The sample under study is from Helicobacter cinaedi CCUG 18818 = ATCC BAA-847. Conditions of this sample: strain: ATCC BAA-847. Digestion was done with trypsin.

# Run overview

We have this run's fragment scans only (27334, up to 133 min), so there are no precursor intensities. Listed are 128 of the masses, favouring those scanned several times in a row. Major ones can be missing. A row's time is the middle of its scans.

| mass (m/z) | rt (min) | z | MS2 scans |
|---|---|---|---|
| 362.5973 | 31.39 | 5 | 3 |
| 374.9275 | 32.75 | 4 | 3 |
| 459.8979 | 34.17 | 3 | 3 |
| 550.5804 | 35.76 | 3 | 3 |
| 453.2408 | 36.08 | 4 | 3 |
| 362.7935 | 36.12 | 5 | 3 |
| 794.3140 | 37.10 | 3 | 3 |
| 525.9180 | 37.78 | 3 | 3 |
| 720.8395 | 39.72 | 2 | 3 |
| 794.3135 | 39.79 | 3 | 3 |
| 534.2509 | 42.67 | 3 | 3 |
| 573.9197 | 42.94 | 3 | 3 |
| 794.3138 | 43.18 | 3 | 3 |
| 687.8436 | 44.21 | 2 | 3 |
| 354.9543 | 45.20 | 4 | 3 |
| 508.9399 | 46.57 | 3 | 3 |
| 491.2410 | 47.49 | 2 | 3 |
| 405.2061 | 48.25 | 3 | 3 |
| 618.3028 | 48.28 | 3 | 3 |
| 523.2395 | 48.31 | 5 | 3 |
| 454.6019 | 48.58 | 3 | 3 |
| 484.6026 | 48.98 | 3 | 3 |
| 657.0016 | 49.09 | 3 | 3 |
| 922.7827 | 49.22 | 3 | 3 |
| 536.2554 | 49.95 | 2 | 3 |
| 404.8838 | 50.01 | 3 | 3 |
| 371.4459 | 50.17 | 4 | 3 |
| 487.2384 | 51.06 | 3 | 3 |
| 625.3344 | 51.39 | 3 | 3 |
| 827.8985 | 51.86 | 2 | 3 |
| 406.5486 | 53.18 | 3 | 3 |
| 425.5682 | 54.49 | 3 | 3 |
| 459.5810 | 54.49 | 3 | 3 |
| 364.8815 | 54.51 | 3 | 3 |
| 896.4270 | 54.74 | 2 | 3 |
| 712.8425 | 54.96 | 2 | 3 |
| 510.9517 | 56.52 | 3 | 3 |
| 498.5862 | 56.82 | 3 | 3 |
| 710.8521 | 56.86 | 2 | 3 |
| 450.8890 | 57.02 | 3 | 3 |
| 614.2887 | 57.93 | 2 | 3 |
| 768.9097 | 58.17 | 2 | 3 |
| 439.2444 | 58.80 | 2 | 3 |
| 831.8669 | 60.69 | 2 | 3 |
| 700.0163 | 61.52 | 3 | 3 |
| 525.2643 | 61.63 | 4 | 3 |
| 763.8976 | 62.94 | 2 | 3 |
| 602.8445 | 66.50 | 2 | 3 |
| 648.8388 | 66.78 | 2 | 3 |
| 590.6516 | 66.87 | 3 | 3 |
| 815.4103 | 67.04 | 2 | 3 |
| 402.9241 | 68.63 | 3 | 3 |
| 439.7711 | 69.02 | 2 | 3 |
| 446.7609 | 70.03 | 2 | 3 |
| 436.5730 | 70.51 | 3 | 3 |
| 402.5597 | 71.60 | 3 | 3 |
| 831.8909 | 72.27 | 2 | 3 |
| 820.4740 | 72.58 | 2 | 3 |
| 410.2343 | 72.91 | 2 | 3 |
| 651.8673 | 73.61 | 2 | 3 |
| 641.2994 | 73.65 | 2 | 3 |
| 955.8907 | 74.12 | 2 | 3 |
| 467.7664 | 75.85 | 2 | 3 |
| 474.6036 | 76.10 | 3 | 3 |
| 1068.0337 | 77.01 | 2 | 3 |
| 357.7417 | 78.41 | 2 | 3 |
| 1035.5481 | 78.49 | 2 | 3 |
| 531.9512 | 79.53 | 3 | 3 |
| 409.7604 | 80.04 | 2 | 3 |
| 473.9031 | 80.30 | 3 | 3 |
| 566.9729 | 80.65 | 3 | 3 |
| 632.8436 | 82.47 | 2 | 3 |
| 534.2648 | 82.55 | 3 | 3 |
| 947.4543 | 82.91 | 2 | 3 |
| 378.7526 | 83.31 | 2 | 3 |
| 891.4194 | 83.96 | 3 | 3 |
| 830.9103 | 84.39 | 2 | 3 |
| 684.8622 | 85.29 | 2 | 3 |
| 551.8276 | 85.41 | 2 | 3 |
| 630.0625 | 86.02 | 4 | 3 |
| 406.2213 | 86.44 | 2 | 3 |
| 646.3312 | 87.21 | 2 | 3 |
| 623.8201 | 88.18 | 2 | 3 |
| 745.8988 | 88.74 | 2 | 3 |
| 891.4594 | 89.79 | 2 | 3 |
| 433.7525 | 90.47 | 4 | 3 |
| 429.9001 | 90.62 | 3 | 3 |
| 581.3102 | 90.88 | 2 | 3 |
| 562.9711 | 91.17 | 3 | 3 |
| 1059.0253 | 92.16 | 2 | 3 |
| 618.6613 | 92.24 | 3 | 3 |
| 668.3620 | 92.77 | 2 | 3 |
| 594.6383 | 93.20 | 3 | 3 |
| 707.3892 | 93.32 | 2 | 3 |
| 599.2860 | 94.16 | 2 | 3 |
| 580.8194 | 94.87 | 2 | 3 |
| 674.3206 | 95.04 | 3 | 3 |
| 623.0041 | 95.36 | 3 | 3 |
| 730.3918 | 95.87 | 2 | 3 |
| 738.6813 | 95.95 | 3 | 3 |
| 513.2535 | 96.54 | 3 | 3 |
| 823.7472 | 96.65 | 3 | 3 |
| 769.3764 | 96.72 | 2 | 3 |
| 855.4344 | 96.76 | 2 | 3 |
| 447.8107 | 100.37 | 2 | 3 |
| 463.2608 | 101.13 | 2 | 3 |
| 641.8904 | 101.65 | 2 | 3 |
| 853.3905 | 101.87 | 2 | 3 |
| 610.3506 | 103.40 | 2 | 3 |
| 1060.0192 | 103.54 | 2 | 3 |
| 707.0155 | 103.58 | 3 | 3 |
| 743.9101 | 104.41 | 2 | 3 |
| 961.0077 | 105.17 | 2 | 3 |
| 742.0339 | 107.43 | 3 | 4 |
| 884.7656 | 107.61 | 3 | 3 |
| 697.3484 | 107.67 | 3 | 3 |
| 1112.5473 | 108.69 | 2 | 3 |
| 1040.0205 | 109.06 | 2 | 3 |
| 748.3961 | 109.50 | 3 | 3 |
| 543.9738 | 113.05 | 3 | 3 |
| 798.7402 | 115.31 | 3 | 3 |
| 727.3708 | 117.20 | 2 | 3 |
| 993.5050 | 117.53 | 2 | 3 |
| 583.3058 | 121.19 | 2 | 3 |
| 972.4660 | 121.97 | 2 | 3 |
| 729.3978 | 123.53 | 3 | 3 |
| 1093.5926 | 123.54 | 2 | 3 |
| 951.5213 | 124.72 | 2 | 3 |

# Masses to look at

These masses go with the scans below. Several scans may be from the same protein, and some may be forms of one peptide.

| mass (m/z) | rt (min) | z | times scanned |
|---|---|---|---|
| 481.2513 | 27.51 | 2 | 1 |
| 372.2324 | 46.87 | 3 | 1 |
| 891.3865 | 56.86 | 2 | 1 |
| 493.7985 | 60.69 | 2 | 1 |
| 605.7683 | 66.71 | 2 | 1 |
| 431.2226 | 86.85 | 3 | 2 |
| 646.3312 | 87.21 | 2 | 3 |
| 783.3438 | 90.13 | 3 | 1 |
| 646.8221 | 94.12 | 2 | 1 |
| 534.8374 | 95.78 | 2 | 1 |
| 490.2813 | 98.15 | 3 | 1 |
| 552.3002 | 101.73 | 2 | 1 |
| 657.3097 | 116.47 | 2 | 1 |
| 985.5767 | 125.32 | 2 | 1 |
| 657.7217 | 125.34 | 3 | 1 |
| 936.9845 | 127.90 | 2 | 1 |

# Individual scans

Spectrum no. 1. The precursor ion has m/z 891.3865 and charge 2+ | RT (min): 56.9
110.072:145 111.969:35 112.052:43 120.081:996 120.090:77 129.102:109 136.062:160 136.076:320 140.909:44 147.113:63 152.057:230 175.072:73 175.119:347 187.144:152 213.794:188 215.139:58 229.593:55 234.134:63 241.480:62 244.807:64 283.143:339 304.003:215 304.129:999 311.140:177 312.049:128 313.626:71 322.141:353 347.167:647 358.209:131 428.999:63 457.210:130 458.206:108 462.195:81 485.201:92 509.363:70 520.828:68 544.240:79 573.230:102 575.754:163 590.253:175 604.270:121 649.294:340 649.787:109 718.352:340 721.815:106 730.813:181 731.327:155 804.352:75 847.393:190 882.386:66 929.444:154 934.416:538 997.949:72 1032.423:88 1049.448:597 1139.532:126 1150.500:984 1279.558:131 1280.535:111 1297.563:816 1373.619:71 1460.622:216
Proposed sequence: SSFYFTDSEKQDGDR
Assignment confidence: very high
Ion assignments: 120.081 imm(F), 136.076 imm(Y), 175.072 b2, 175.119 y1, 283.143 int FY-CO, 304.129 b3-H2O, 311.140 int FY, 322.141 b3, 347.167 y3, 457.210 a4, 458.206 int FYF, 462.195 y4, 485.201 b4, 573.230 y5-NH3, 575.754 y10²⁺, 590.253 y5, 649.294 y11²⁺, 718.352 y6, 721.815 y12-H2O²⁺, 730.813 y12²⁺, 804.352 y13²⁺, 847.393 y7, 882.386 p-H2O²⁺, 934.416 y8, 1032.423 y9-NH3, 1049.448 y9, 1150.500 y10, 1279.558 y11-H2O, 1280.535 y11-NH3, 1297.563 y11, 1460.622 y12

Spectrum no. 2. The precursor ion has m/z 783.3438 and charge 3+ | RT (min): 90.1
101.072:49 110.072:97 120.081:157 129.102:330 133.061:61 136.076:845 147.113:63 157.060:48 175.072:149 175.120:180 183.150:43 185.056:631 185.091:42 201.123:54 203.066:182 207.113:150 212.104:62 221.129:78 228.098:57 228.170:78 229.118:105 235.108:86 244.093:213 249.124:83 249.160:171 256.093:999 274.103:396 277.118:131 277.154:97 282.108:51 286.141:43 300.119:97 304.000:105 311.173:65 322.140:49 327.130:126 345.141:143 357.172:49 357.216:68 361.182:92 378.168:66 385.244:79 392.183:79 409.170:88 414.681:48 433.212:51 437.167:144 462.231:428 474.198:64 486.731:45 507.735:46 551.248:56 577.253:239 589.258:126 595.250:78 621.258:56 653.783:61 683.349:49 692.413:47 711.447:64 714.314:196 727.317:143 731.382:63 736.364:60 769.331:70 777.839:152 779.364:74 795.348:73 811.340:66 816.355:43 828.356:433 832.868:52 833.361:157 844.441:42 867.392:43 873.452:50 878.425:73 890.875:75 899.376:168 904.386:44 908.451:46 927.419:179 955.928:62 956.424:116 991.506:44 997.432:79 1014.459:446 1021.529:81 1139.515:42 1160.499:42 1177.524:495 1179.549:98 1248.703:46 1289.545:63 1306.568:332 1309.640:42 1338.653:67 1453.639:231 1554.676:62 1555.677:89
Proposed sequence: DSAYLDQTFEYSVNHDTGER isolated at M+1
Assignment confidence: very high
Ion assignments: 101.072 imm(Q), 110.072 imm(H), 120.081 imm(F), 136.076 imm(Y), 175.072 a2, 175.120 y1, 185.056 b2-H2O, 201.123 int LD-CO, 203.066 b2, 207.113 int AY-CO, 221.129 int TF-CO, 229.118 int LD, 235.108 int AY, 244.093 int DQ, 249.124 int TF, 249.160 int YL-CO, 256.093 b3-H2O, 274.103 b3, 277.118 int FE, 277.154 int YL, 322.140 int SAY, 327.130 int DQT-H2O, 345.141 int DQT, 361.182 y3, 378.168 int TFE, 392.183 int YLD, 409.170 a4, 414.681 y7²⁺, 437.167 b4, 462.231 y4, 507.735 y9²⁺, 577.253 y5, 589.258 y10²⁺, 653.783 y11²⁺, 714.314 y6, 727.317 y12²⁺, 769.331 y13-NH3²⁺, 777.839 y13²⁺, 811.340 y7-NH3, 828.356 y7, 832.868 y14-H2O²⁺, 833.361 y14-NH3²⁺, 890.875 y15-NH3²⁺, 899.376 y15²⁺, 927.419 y8, 955.928 y16²⁺, 956.424 y16²⁺ 13C, 997.432 y9-NH3, 1014.459 y9, 1160.499 y10-NH3, 1177.524 y10, 1289.545 y11-NH3, 1306.568 y11, 1453.639 y12, 1554.676 y13, 1555.677 y13 13C

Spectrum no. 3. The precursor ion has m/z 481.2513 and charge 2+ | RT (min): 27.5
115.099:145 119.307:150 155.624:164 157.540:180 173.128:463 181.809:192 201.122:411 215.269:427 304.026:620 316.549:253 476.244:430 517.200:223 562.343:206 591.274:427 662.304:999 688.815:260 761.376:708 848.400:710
Proposed sequence: LSVADNSGAK
Assignment confidence: very high
Ion assignments: 173.128 a2, 201.122 b2, 476.244 y5, 591.274 y6, 662.304 y7, 761.376 y8, 848.400 y9

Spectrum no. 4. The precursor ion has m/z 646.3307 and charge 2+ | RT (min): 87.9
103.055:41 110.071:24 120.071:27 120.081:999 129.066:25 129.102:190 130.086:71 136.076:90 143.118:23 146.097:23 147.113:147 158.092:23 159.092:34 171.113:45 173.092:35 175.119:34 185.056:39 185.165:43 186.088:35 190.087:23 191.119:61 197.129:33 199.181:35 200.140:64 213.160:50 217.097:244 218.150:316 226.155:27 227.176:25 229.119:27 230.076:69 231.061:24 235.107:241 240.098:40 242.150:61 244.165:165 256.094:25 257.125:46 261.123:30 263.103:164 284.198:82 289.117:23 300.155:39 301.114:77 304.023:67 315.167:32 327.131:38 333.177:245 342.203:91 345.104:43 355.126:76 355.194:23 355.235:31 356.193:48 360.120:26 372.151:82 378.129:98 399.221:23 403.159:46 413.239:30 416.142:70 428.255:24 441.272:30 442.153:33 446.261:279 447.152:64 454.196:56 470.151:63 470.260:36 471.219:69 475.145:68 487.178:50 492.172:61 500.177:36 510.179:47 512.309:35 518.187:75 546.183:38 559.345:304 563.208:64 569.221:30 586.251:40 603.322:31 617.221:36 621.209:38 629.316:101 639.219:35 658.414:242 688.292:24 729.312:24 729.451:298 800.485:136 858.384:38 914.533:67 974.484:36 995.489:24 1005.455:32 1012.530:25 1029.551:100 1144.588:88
Proposed sequence: FDDNAAVILDAK
Assignment confidence: very high
Ion assignments: 120.081 imm(F), 129.102 y1-H2O, 130.086 y1-NH3, 143.118 int AV-CO, 147.113 y1, 158.092 int NA-CO, 171.113 int AV, 185.165 int VI-CO, 186.088 int NA, 199.181 int IL-CO, 200.140 y2-H2O, 213.160 int VI, 218.150 y2, 227.176 int IL, 229.119 int LD, 230.076 int DN, 231.061 int DD, 235.107 a2, 242.150 int AAV, 257.125 int NAA, 263.103 b2, 284.198 int AVI, 300.155 int LDA, 301.114 int DNA, 315.167 y3-H2O, 333.177 y3, 342.203 int ILD, 345.104 int DDN, 355.235 int AAVI, 356.193 int NAAV, 360.120 b3-H2O, 372.151 int DNAA, 378.129 b3, 413.239 int ILDA, 416.142 int DDNA, 428.255 y4-H2O, 441.272 int VILD, 446.261 y4, 475.145 b4-NH3, 492.172 b4, 546.183 b5-NH3, 559.345 y5, 563.208 b5, 617.221 b6-NH3, 658.414 y6, 729.451 y7, 800.485 y8, 914.533 y9, 1012.530 y10-NH3, 1029.551 y10, 1144.588 y11

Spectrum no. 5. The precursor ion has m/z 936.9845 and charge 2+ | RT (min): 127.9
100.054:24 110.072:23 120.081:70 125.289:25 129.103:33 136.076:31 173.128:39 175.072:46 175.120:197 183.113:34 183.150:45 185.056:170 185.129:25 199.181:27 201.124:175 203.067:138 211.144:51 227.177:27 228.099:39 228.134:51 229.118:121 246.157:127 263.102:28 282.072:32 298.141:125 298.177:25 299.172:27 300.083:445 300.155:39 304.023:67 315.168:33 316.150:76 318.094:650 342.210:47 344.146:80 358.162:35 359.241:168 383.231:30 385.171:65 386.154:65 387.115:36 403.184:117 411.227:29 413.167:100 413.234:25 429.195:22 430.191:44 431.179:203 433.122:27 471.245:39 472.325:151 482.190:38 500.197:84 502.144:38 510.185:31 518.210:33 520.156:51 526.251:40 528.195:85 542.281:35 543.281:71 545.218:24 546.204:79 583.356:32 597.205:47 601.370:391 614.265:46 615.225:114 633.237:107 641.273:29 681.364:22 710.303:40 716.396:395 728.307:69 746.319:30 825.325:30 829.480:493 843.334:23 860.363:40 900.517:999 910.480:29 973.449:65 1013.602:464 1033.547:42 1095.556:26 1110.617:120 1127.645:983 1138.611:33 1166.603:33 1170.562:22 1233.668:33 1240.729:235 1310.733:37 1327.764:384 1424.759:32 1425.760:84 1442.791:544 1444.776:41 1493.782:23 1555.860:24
Proposed sequence: DSDIDSLNLAIDEILAR
Assignment confidence: very high
Ion assignments: 173.128 int SL-CO, 175.072 a2, 175.120 y1, 183.113 int SL-H2O, 185.056 b2-H2O, 185.129 int LA, 199.181 int IL-CO, 201.124 int SL, 203.067 b2, 227.177 int IL, 228.134 int LN, 229.118 int DI, 246.157 y2, 298.141 int SDI-H2O, 299.172 int NLA, 300.083 b3-H2O, 300.155 int AID, 315.168 int SLN, 316.150 int SDI, 318.094 b3, 344.146 int DID, 358.162 int IDE, 359.241 y3, 403.184 a4, 413.167 b4-H2O, 430.191 int DSLN, 431.179 b4, 471.245 int IDEI, 472.325 y4, 518.210 a5, 528.195 b5-H2O, 546.204 b5, 583.356 y5-H2O, 601.370 y5, 615.225 b6-H2O, 633.237 b6, 716.396 y6, 728.307 b7-H2O, 746.319 b7, 829.480 y7, 843.334 b8-NH3, 860.363 b8, 900.517 y8, 973.449 b9, 1013.602 y9, 1110.617 y10-NH3, 1127.645 y10, 1240.729 y11, 1310.733 y12-NH3, 1327.764 y12, 1425.760 y13-NH3, 1442.791 y13, 1555.860 y14

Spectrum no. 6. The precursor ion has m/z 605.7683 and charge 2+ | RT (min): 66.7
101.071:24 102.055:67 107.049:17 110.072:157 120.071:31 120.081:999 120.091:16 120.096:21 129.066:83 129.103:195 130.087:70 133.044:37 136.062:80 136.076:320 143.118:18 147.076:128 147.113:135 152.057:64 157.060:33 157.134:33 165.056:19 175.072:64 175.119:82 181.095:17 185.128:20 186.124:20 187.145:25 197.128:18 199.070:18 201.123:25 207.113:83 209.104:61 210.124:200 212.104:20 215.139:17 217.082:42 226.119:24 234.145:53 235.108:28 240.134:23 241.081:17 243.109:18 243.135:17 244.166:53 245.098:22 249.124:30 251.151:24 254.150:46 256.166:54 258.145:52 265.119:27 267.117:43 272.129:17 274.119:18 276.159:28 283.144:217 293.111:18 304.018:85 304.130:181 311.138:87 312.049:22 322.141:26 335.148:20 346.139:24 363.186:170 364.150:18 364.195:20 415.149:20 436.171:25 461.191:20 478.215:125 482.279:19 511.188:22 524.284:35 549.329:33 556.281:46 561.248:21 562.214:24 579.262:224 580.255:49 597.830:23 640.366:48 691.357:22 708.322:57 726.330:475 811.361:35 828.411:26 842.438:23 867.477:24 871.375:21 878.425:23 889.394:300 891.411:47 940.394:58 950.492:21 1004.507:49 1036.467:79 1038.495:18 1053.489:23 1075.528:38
Compared with scan 1, the neutral mass is about 571.24 Da lighter. The peaks in common include scan 1's b2 and b3. Shifted by that mass: that scan's y6 to 147.113 (y1 here), y7 to 276.159 (y2 here), y8 to 363.186 (y3 here), y9 to 478.215 (y4 here), y10 to 579.262 (y5 here).
Proposed sequence: SSFYFTDSEK
Assignment confidence: very high
Ion assignments: 102.055 imm(E), 120.081 imm(F), 129.103 y1-H2O, 130.087 y1-NH3, 136.076 imm(Y), 147.076 a2, 147.113 y1, 157.060 b2-H2O, 175.072 b2, 199.070 int TD-H2O, 207.113 int SF-CO, 217.082 int TD, 235.108 int SF, 249.124 int FT, 258.145 y2-H2O, 276.159 y2, 283.144 int FY-CO, 304.130 b3-H2O, 311.138 int FY, 322.141 b3, 346.139 int FTD-H2O, 363.186 y3, 364.150 int FTD, 461.191 y4-NH3, 478.215 y4, 561.248 y5-H2O, 579.262 y5, 708.322 y6-H2O, 726.330 y6, 889.394 y7, 1036.467 y8

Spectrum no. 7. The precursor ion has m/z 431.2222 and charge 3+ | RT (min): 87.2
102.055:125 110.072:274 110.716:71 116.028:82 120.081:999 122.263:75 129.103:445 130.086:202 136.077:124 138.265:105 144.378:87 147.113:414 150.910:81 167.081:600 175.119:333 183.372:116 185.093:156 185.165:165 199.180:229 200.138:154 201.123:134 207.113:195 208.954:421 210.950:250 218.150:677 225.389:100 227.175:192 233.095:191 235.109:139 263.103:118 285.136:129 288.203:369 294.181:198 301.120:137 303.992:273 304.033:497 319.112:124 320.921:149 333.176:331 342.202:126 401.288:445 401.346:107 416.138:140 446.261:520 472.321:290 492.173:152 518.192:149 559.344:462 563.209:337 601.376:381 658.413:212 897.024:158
Same neutral mass as scan 4, at another charge. The peaks in common include scan 4's b4, b5, y1, y2, y3, y4, y5 and y6.
Proposed sequence: FDDNAAVILDAK
Assignment confidence: very high
Ion assignments: 120.081 imm(F), 129.103 y1-H2O, 130.086 y1-NH3, 147.113 y1, 200.138 y2-H2O, 201.123 y2-NH3, 218.150 y2, 235.109 a2, 263.103 b2, 333.176 y3, 342.202 int ILD, 416.138 int DDNA, 446.261 y4, 492.173 b4, 559.344 y5, 563.209 b5, 658.413 y6

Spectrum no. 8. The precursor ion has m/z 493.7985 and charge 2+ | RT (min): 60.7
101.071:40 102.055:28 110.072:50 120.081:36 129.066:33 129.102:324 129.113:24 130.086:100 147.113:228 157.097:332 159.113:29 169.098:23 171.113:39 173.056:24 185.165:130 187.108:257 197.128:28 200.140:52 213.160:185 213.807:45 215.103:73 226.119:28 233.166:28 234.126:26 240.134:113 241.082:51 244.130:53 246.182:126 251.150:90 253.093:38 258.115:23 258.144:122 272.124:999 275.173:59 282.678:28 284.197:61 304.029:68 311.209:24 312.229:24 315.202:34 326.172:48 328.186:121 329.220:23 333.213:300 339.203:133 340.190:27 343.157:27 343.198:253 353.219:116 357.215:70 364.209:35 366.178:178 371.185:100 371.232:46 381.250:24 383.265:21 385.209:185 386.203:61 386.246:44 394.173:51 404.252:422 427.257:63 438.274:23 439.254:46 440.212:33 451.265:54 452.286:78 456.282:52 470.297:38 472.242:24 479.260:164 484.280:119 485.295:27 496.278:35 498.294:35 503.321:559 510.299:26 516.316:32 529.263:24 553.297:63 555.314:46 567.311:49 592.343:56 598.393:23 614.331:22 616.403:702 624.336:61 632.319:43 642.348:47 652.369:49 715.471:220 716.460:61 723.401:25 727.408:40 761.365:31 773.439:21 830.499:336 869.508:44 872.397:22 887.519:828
Proposed sequence: VGDVIVASVK
Assignment confidence: very high
Ion assignments: 129.102 a2, 130.086 y1-NH3, 147.113 y1, 157.097 b2, 159.113 int SV-CO, 169.098 int SV-H2O, 171.113 int VA, 173.056 int GD, 185.165 int VI-CO, 187.108 int SV, 213.160 int VI, 215.103 int DV, 240.134 int VAS-H2O, 244.130 a3, 246.182 y2, 258.144 int VAS, 272.124 b3, 284.197 int IVA, 312.229 int VIV, 315.202 y3-H2O, 328.186 int DVI, 333.213 y3, 357.215 int VASV, 371.232 int IVAS, 383.265 int VIVA, 385.209 int GDVI, 404.252 y4, 427.257 int DVIV, 456.282 a5, 484.280 b5, 503.321 y5, 598.393 y6-H2O, 616.403 y6, 715.471 y7, 723.401 b8-H2O, 830.499 y8, 869.508 y9-H2O, 887.519 y9
Further peaks fit a co-eluting peptide: LHDLIQEEVEQK, charge 3, m/z 494.26; its peaks: 251.150 b2, 275.173 y2, 366.178 b3, 479.260 b4, 592.343 b5, 761.365 y6

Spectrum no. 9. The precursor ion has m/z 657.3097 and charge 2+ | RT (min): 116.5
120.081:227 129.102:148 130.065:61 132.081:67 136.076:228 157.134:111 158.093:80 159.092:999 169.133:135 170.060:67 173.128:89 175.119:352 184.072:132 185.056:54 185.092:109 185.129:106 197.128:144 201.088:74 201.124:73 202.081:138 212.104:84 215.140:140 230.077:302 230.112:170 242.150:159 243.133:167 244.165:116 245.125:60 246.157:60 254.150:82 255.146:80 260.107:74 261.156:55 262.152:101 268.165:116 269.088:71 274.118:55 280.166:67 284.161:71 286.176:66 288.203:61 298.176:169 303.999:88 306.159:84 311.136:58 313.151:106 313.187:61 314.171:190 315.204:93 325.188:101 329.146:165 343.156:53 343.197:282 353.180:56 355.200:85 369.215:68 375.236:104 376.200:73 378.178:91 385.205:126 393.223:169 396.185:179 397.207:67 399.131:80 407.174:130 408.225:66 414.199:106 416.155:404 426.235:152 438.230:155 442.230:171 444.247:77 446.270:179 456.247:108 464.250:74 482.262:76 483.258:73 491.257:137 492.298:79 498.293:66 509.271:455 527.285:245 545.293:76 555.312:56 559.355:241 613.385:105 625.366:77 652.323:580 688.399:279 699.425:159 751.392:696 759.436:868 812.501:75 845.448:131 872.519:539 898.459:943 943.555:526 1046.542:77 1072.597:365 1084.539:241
Proposed sequence: NDWFVC[Carbamidomethyl]VFAR
Assignment confidence: very high
Ion assignments: 120.081 imm(F), 158.093 y1-NH3, 159.092 imm(W), 175.119 y1, 202.081 a2, 230.077 b2, 246.157 y2, 376.200 y6²⁺, 393.223 y3, 399.131 b3-NH3, 407.174 int FVC[Carbamidomethyl], 416.155 b3, 492.298 y4, 652.323 y5, 751.392 y6, 898.459 y7, 1084.539 y8
Further peaks fit a co-eluting peptide: GAIEAIAELAISR, charge 2, m/z 657.38; its peaks: 242.150 b3, 262.152 y2, 375.236 y3, 442.230 b5, 446.270 y4, 555.312 b6, 559.355 y5, 688.399 y6, 759.436 y7, 872.519 y8, 943.555 y9, 1072.597 y10

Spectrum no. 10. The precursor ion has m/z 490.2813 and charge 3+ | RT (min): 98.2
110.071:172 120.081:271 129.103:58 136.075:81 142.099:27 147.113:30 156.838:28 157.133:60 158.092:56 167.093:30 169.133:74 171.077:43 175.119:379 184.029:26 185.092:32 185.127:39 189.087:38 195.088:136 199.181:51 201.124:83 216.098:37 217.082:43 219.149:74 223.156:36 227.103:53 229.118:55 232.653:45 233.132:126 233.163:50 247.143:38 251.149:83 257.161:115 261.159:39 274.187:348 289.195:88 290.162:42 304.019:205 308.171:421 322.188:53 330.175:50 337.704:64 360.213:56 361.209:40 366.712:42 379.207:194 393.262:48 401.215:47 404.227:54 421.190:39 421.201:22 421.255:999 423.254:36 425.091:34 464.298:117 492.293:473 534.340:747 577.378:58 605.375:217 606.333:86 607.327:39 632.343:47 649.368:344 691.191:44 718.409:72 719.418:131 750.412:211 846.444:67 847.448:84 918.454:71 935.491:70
Proposed sequence: IGHLALNTDLFVR
Assignment confidence: very high
Ion assignments: 110.071 imm(H), 120.081 imm(F), 157.133 int LA-CO, 158.092 y1-NH3, 167.093 int GH-CO, 175.119 y1, 185.127 int LA, 189.087 int TD-CO, 195.088 int GH, 201.124 int DL-CO, 216.098 int NT, 217.082 int TD, 219.149 int FV-CO, 223.156 int HL-CO, 229.118 int DL, 233.163 int LF-CO, 247.143 int FV, 251.149 int HL, 257.161 y2-NH3, 261.159 int LF, 274.187 y2, 290.162 b3-H2O, 308.171 b3, 322.188 int HLA, 360.213 b7²⁺, 379.207 int GHLA, 393.262 a4, 404.227 y3-NH3, 421.255 b4, 464.298 a5, 492.293 b5, 534.340 y4, 577.378 a6, 605.375 b6, 632.343 y5-NH3, 649.368 y5, 719.418 b7, 750.412 y6, 846.444 y7-H2O, 935.491 b9

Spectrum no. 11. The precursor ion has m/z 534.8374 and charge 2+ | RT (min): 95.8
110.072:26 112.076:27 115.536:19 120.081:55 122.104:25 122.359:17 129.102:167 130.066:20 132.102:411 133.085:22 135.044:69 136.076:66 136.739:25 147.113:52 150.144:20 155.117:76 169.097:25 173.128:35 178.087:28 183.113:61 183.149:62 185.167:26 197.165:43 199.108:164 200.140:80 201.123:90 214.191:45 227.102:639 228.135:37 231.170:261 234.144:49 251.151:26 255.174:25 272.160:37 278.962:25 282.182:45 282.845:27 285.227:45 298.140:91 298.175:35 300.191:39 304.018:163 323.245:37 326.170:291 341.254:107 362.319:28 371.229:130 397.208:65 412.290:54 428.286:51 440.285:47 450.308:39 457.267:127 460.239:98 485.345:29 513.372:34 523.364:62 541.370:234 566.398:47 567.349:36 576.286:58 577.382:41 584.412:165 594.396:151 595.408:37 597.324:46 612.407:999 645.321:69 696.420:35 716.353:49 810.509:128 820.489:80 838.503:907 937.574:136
Proposed sequence: KIVSLAPEVL
Assignment confidence: very high
Ion assignments: 132.102 y1, 169.097 int AP, 173.128 int SL-CO, 183.113 int SL-H2O, 199.108 int PE-CO, 201.123 int SL, 214.191 a2, 227.102 int PE, 231.170 y2, 272.160 int SLA, 282.182 int LAP, 298.140 int APE, 300.191 int IVS, 323.245 b3-H2O, 326.170 int PEV, 341.254 b3, 371.229 int VSLA, 397.208 int APEV, 428.286 b4, 457.267 y4, 513.372 a5, 523.364 b5-H2O, 541.370 b5, 584.412 a6, 594.396 b6-H2O, 612.407 b6, 810.509 a8, 820.489 b8-H2O, 838.503 b8, 937.574 b9

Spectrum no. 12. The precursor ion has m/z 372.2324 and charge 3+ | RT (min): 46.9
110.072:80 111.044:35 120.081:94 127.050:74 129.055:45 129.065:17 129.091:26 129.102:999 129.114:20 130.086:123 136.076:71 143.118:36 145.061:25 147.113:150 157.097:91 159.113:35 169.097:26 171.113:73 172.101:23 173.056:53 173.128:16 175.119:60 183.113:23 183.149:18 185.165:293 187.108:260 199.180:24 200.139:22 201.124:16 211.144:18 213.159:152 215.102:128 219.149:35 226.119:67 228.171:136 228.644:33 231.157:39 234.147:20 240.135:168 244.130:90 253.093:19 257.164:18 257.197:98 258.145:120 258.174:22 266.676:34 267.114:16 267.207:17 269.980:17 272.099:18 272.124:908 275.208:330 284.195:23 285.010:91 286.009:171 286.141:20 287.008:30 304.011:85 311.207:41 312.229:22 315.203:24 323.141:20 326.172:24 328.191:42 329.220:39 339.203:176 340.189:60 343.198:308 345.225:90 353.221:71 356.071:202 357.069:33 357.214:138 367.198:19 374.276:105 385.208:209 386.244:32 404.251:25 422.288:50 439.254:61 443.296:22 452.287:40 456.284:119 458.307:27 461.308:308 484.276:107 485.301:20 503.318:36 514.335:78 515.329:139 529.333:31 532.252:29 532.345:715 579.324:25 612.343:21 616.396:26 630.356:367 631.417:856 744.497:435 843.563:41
Relative to scan 8, this peptide measures about 128.09 Da heavier. Shared peaks include scan 8's b2, b3, b5 and y1. Shifted by that mass: scan 8's y2 to 374.276 (y3 here), y3 to 461.308 (y4 here), y4 to 532.345 (y5 here), y5 to 631.417 (y6 here), y6 to 744.497 (y7 here).
Proposed sequence: VGDVIVASVKK
Assignment confidence: very high
Ion assignments: 129.102 a2, 130.086 y1-NH3, 143.118 int VA-CO, 145.061 int GD-CO, 147.113 y1, 157.097 b2, 159.113 int SV-CO, 169.097 int SV-H2O, 171.113 int VA, 173.056 int GD, 185.165 int VI-CO, 187.108 int SV, 213.159 int VI, 215.102 int DV, 228.171 int VK, 231.157 y4²⁺, 240.135 int VAS-H2O, 244.130 a3, 257.197 y2-H2O, 258.145 int VAS, 266.676 y5²⁺, 272.124 b3, 275.208 y2, 284.195 int IVA, 312.229 int VIV, 315.203 int SVK, 357.214 int VASV, 374.276 y3, 385.208 int GDVI, 422.288 y8²⁺, 443.296 y4-H2O, 456.284 a5, 461.308 y4, 484.276 b5, 514.335 y5-H2O, 532.345 y5, 631.417 y6, 744.497 y7, 843.563 y8

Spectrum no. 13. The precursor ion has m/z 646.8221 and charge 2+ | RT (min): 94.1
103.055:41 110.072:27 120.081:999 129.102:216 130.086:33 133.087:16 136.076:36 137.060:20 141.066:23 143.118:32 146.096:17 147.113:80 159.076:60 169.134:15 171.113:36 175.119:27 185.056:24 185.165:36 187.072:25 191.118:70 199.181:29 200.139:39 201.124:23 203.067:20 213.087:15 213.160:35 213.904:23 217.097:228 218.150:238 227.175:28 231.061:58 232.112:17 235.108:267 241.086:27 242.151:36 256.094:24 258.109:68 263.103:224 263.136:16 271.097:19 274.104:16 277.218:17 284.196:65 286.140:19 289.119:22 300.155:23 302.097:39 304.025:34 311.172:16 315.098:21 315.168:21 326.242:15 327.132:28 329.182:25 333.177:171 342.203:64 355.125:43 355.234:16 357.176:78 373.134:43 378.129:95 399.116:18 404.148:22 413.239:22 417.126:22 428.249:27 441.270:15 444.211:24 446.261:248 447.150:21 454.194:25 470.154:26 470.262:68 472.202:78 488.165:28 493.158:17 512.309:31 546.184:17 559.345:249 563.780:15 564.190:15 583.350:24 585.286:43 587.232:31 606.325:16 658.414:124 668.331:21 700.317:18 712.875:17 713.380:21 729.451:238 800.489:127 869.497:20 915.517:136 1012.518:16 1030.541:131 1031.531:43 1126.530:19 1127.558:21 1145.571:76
Relative to scan 4, the neutral mass is about 0.98 Da heavier. Recurring here: scan 4's y1, y2, y3, y4, y5, y6, y7 and y8. Shifted by that mass: scan 4's b4 to 493.158, b5 to 564.190, y9 to 915.517, y10 to 1030.541, y11 to 1145.571.
Proposed sequence: FDDN[Deamidated]AAVILDAK
Assignment confidence: very high
Ion assignments: 120.081 imm(F), 129.102 y1-H2O, 130.086 y1-NH3, 143.118 int AV-CO, 147.113 y1, 159.076 int N[Deamidated]A-CO, 171.113 int AV, 185.165 int VI-CO, 187.072 int N[Deamidated]A, 199.181 int IL-CO, 200.139 y2-H2O, 201.124 y2-NH3, 203.067 int DD-CO, 213.160 int VI, 218.150 y2, 227.175 int IL, 231.061 int DD, 235.108 a2, 242.151 int AAV, 258.109 int N[Deamidated]AA, 263.103 b2, 284.196 int AVI, 300.155 int LDA, 302.097 int DN[Deamidated]A, 315.168 y3-H2O, 326.242 int VIL, 333.177 y3, 342.203 int ILD, 355.234 int AAVI, 357.176 int N[Deamidated]AAV, 373.134 int DN[Deamidated]AA, 378.129 b3, 413.239 int ILDA, 417.126 int DDN[Deamidated]A, 428.249 y4-H2O, 441.270 int VILD, 446.261 y4, 493.158 b4, 546.184 b5-H2O, 559.345 y5, 564.190 b5, 658.414 y6, 729.451 y7, 800.489 y8, 915.517 y9, 1030.541 y10, 1127.558 y11-H2O, 1145.571 y11

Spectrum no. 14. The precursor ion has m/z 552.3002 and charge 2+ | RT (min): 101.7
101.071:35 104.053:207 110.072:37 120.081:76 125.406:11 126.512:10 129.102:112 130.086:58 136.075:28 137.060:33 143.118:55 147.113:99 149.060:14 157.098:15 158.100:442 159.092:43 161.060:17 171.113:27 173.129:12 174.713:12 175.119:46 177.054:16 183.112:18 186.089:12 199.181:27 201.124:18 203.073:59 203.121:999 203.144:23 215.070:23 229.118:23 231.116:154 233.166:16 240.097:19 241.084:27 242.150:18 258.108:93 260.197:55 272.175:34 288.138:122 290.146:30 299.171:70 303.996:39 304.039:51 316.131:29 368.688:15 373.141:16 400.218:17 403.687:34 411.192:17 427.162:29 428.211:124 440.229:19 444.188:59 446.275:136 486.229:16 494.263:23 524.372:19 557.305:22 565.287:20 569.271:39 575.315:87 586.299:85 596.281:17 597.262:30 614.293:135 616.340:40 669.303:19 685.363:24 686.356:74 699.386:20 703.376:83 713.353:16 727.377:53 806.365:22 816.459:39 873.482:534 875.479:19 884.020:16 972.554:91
Proposed sequence: MVGLQEWIK
Assignment confidence: very high
Ion assignments: 101.071 imm(Q), 104.053 imm(M), 129.102 y1-H2O, 130.086 y1-NH3, 143.118 int GL-CO, 147.113 y1, 157.098 int VG, 159.092 imm(W), 171.113 int GL, 203.121 a2, 231.116 b2, 240.097 int QE-H2O, 242.150 int LQ, 258.108 int QE, 260.197 y2, 288.138 b3, 299.171 int GLQ, 316.131 int EW, 400.218 y6-NH3²⁺, 428.211 int GLQE, 444.188 int QEW, 446.275 y3, 557.305 y4-H2O, 575.315 y4, 685.363 y5-H2O, 686.356 y5-NH3, 703.376 y5, 816.459 y6, 873.482 y7, 972.554 y8

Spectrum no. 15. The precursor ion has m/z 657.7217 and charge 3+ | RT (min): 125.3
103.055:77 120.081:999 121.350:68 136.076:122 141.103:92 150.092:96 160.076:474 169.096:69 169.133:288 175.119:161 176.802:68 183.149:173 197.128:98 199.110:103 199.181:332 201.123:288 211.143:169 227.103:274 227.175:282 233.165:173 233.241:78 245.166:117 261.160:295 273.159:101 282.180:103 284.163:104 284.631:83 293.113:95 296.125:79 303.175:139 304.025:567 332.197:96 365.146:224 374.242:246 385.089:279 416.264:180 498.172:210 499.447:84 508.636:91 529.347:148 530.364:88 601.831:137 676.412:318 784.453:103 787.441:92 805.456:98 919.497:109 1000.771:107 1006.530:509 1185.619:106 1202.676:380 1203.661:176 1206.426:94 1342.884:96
Proposed sequence: IIFLAPLPVSNEFLLQR isolated at M+1
Assignment confidence: very high
Ion assignments: 120.081 imm(F), 141.103 int AP-CO, 169.096 int AP, 169.133 int PV-CO, 175.119 y1, 183.149 int PL-CO, 197.128 int PV, 199.181 a2, 211.143 int PL, 227.175 b2, 233.165 int IF-CO, 261.160 int IF, 282.180 int LAP, 284.163 int PVS, 303.175 y2, 332.197 int FLA, 374.242 b3, 416.264 y3, 529.347 y4, 601.831 y10²⁺, 676.412 y5, 787.441 y6-H2O, 805.456 y6, 919.497 y7, 1006.530 y8, 1185.619 y10-NH3

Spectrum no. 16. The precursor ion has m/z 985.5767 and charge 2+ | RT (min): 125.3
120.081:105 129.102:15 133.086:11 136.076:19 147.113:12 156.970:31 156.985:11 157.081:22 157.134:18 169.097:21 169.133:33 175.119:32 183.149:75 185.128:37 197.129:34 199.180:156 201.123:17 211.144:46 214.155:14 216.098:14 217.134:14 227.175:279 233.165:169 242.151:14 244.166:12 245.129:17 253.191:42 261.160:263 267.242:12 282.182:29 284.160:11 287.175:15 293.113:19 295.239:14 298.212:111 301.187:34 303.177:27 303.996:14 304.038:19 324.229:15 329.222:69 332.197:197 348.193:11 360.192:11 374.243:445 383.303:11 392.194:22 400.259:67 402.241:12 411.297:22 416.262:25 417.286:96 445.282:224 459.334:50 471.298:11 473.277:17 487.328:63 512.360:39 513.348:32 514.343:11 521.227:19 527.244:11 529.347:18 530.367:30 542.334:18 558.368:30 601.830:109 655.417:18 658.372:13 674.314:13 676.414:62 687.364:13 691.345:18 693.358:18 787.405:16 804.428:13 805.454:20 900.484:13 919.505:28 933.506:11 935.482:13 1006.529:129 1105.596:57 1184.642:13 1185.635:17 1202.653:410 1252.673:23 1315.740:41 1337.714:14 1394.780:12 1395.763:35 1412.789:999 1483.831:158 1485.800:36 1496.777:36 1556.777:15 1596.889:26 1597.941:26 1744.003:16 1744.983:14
Proposed sequence: IIFLAPLPVSNEFLLQR
Assignment confidence: very high
Ion assignments: 120.081 imm(F), 157.134 int LA-CO, 169.097 int AP, 169.133 int PV-CO, 175.119 y1, 183.149 int PL-CO, 185.128 int LA, 197.129 int PV, 199.180 a2, 211.144 int PL, 214.155 int LQ-CO, 227.175 b2, 242.151 int LQ, 282.182 int LAP, 284.160 int PVS, 303.177 y2, 332.197 int FLA, 374.243 b3, 416.262 y3, 445.282 int IFLA, 459.334 a4, 487.328 b4, 527.244 int PVSNE, 529.347 y4, 530.367 a5, 558.368 b5, 601.830 y10²⁺, 655.417 b6, 658.372 y11²⁺, 674.314 int PVSNEF, 676.414 y5, 805.454 y6, 919.505 y7, 1006.529 y8, 1105.596 y9, 1184.642 y10-H2O, 1185.635 y10-NH3, 1202.653 y10, 1315.740 y11, 1394.780 y12-H2O, 1395.763 y12-NH3, 1412.789 y12, 1483.831 y13
Further peaks fit a co-eluting peptide: FLSQPFFVAEIFTGSPGK, charge 2, m/z 986.52; its peaks: 147.113 y1, 261.160 b2, 301.187 y3, 348.193 b3, 693.358 y7, 935.482 y9, 1496.777 y14

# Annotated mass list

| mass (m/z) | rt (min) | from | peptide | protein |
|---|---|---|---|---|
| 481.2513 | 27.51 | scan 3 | LSVADNSGAK | rplN |
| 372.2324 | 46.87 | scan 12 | VGDVIVASVKK | rplN |
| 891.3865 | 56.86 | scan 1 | SSFYFTDSEKQDGDR | TIGR04372 family glycosyltransferase (A0AAI8MP19) |
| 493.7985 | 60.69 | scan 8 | VGDVIVASVK | rplN |
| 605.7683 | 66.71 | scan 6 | SSFYFTDSEK | TIGR04372 family glycosyltransferase (A0AAI8MP19) |
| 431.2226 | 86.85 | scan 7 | FDDNAAVILDAK | rplN |
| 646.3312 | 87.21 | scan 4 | FDDNAAVILDAK | rplN |
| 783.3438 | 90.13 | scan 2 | DSAYLDQTFEYSVNHDTGER isolated at M+1 | TIGR04372 family glycosyltransferase (A0AAI8MP19) |
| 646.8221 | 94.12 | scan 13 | FDDN[Deamidated]AAVILDAK | rplN |
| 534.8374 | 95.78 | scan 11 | KIVSLAPEVL | rplN |
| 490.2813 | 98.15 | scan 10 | IGHLALNTDLFVR | TIGR04372 family glycosyltransferase (A0AAI8MP19) |
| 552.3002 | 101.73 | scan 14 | MVGLQEWIK | TIGR04372 family glycosyltransferase (A0AAI8MP19) |
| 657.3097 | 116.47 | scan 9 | NDWFVC[Carbamidomethyl]VFAR | TIGR04372 family glycosyltransferase (A0AAI8MP19) |
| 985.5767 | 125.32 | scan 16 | IIFLAPLPVSNEFLLQR | TIGR04372 family glycosyltransferase (A0AAI8MP19) |
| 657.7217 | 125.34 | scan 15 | IIFLAPLPVSNEFLLQR isolated at M+1 | TIGR04372 family glycosyltransferase (A0AAI8MP19) |
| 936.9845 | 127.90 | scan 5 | DSDIDSLNLAIDEILAR | TIGR04372 family glycosyltransferase (A0AAI8MP19) |

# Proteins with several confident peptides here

- Scans 1, 2, 5, 6, 9, 10, 14, 15 and 16: 8 peptides of TIGR04372 family glycosyltransferase (HCBAA847_1218, A0AAI8MP19). These scans cover residues 67-79, 89-105, 154-168, 178-207, 216-232 and 328-336 of its 441 residues.
- Scans 3, 4, 7, 8, 11, 12 and 13: 5 peptides of Large ribosomal subunit protein uL14 (rplN, A0AAI8QGM5). These scans cover residues 8-17, 35-45, 79-90 and 113-122 of its 122 residues.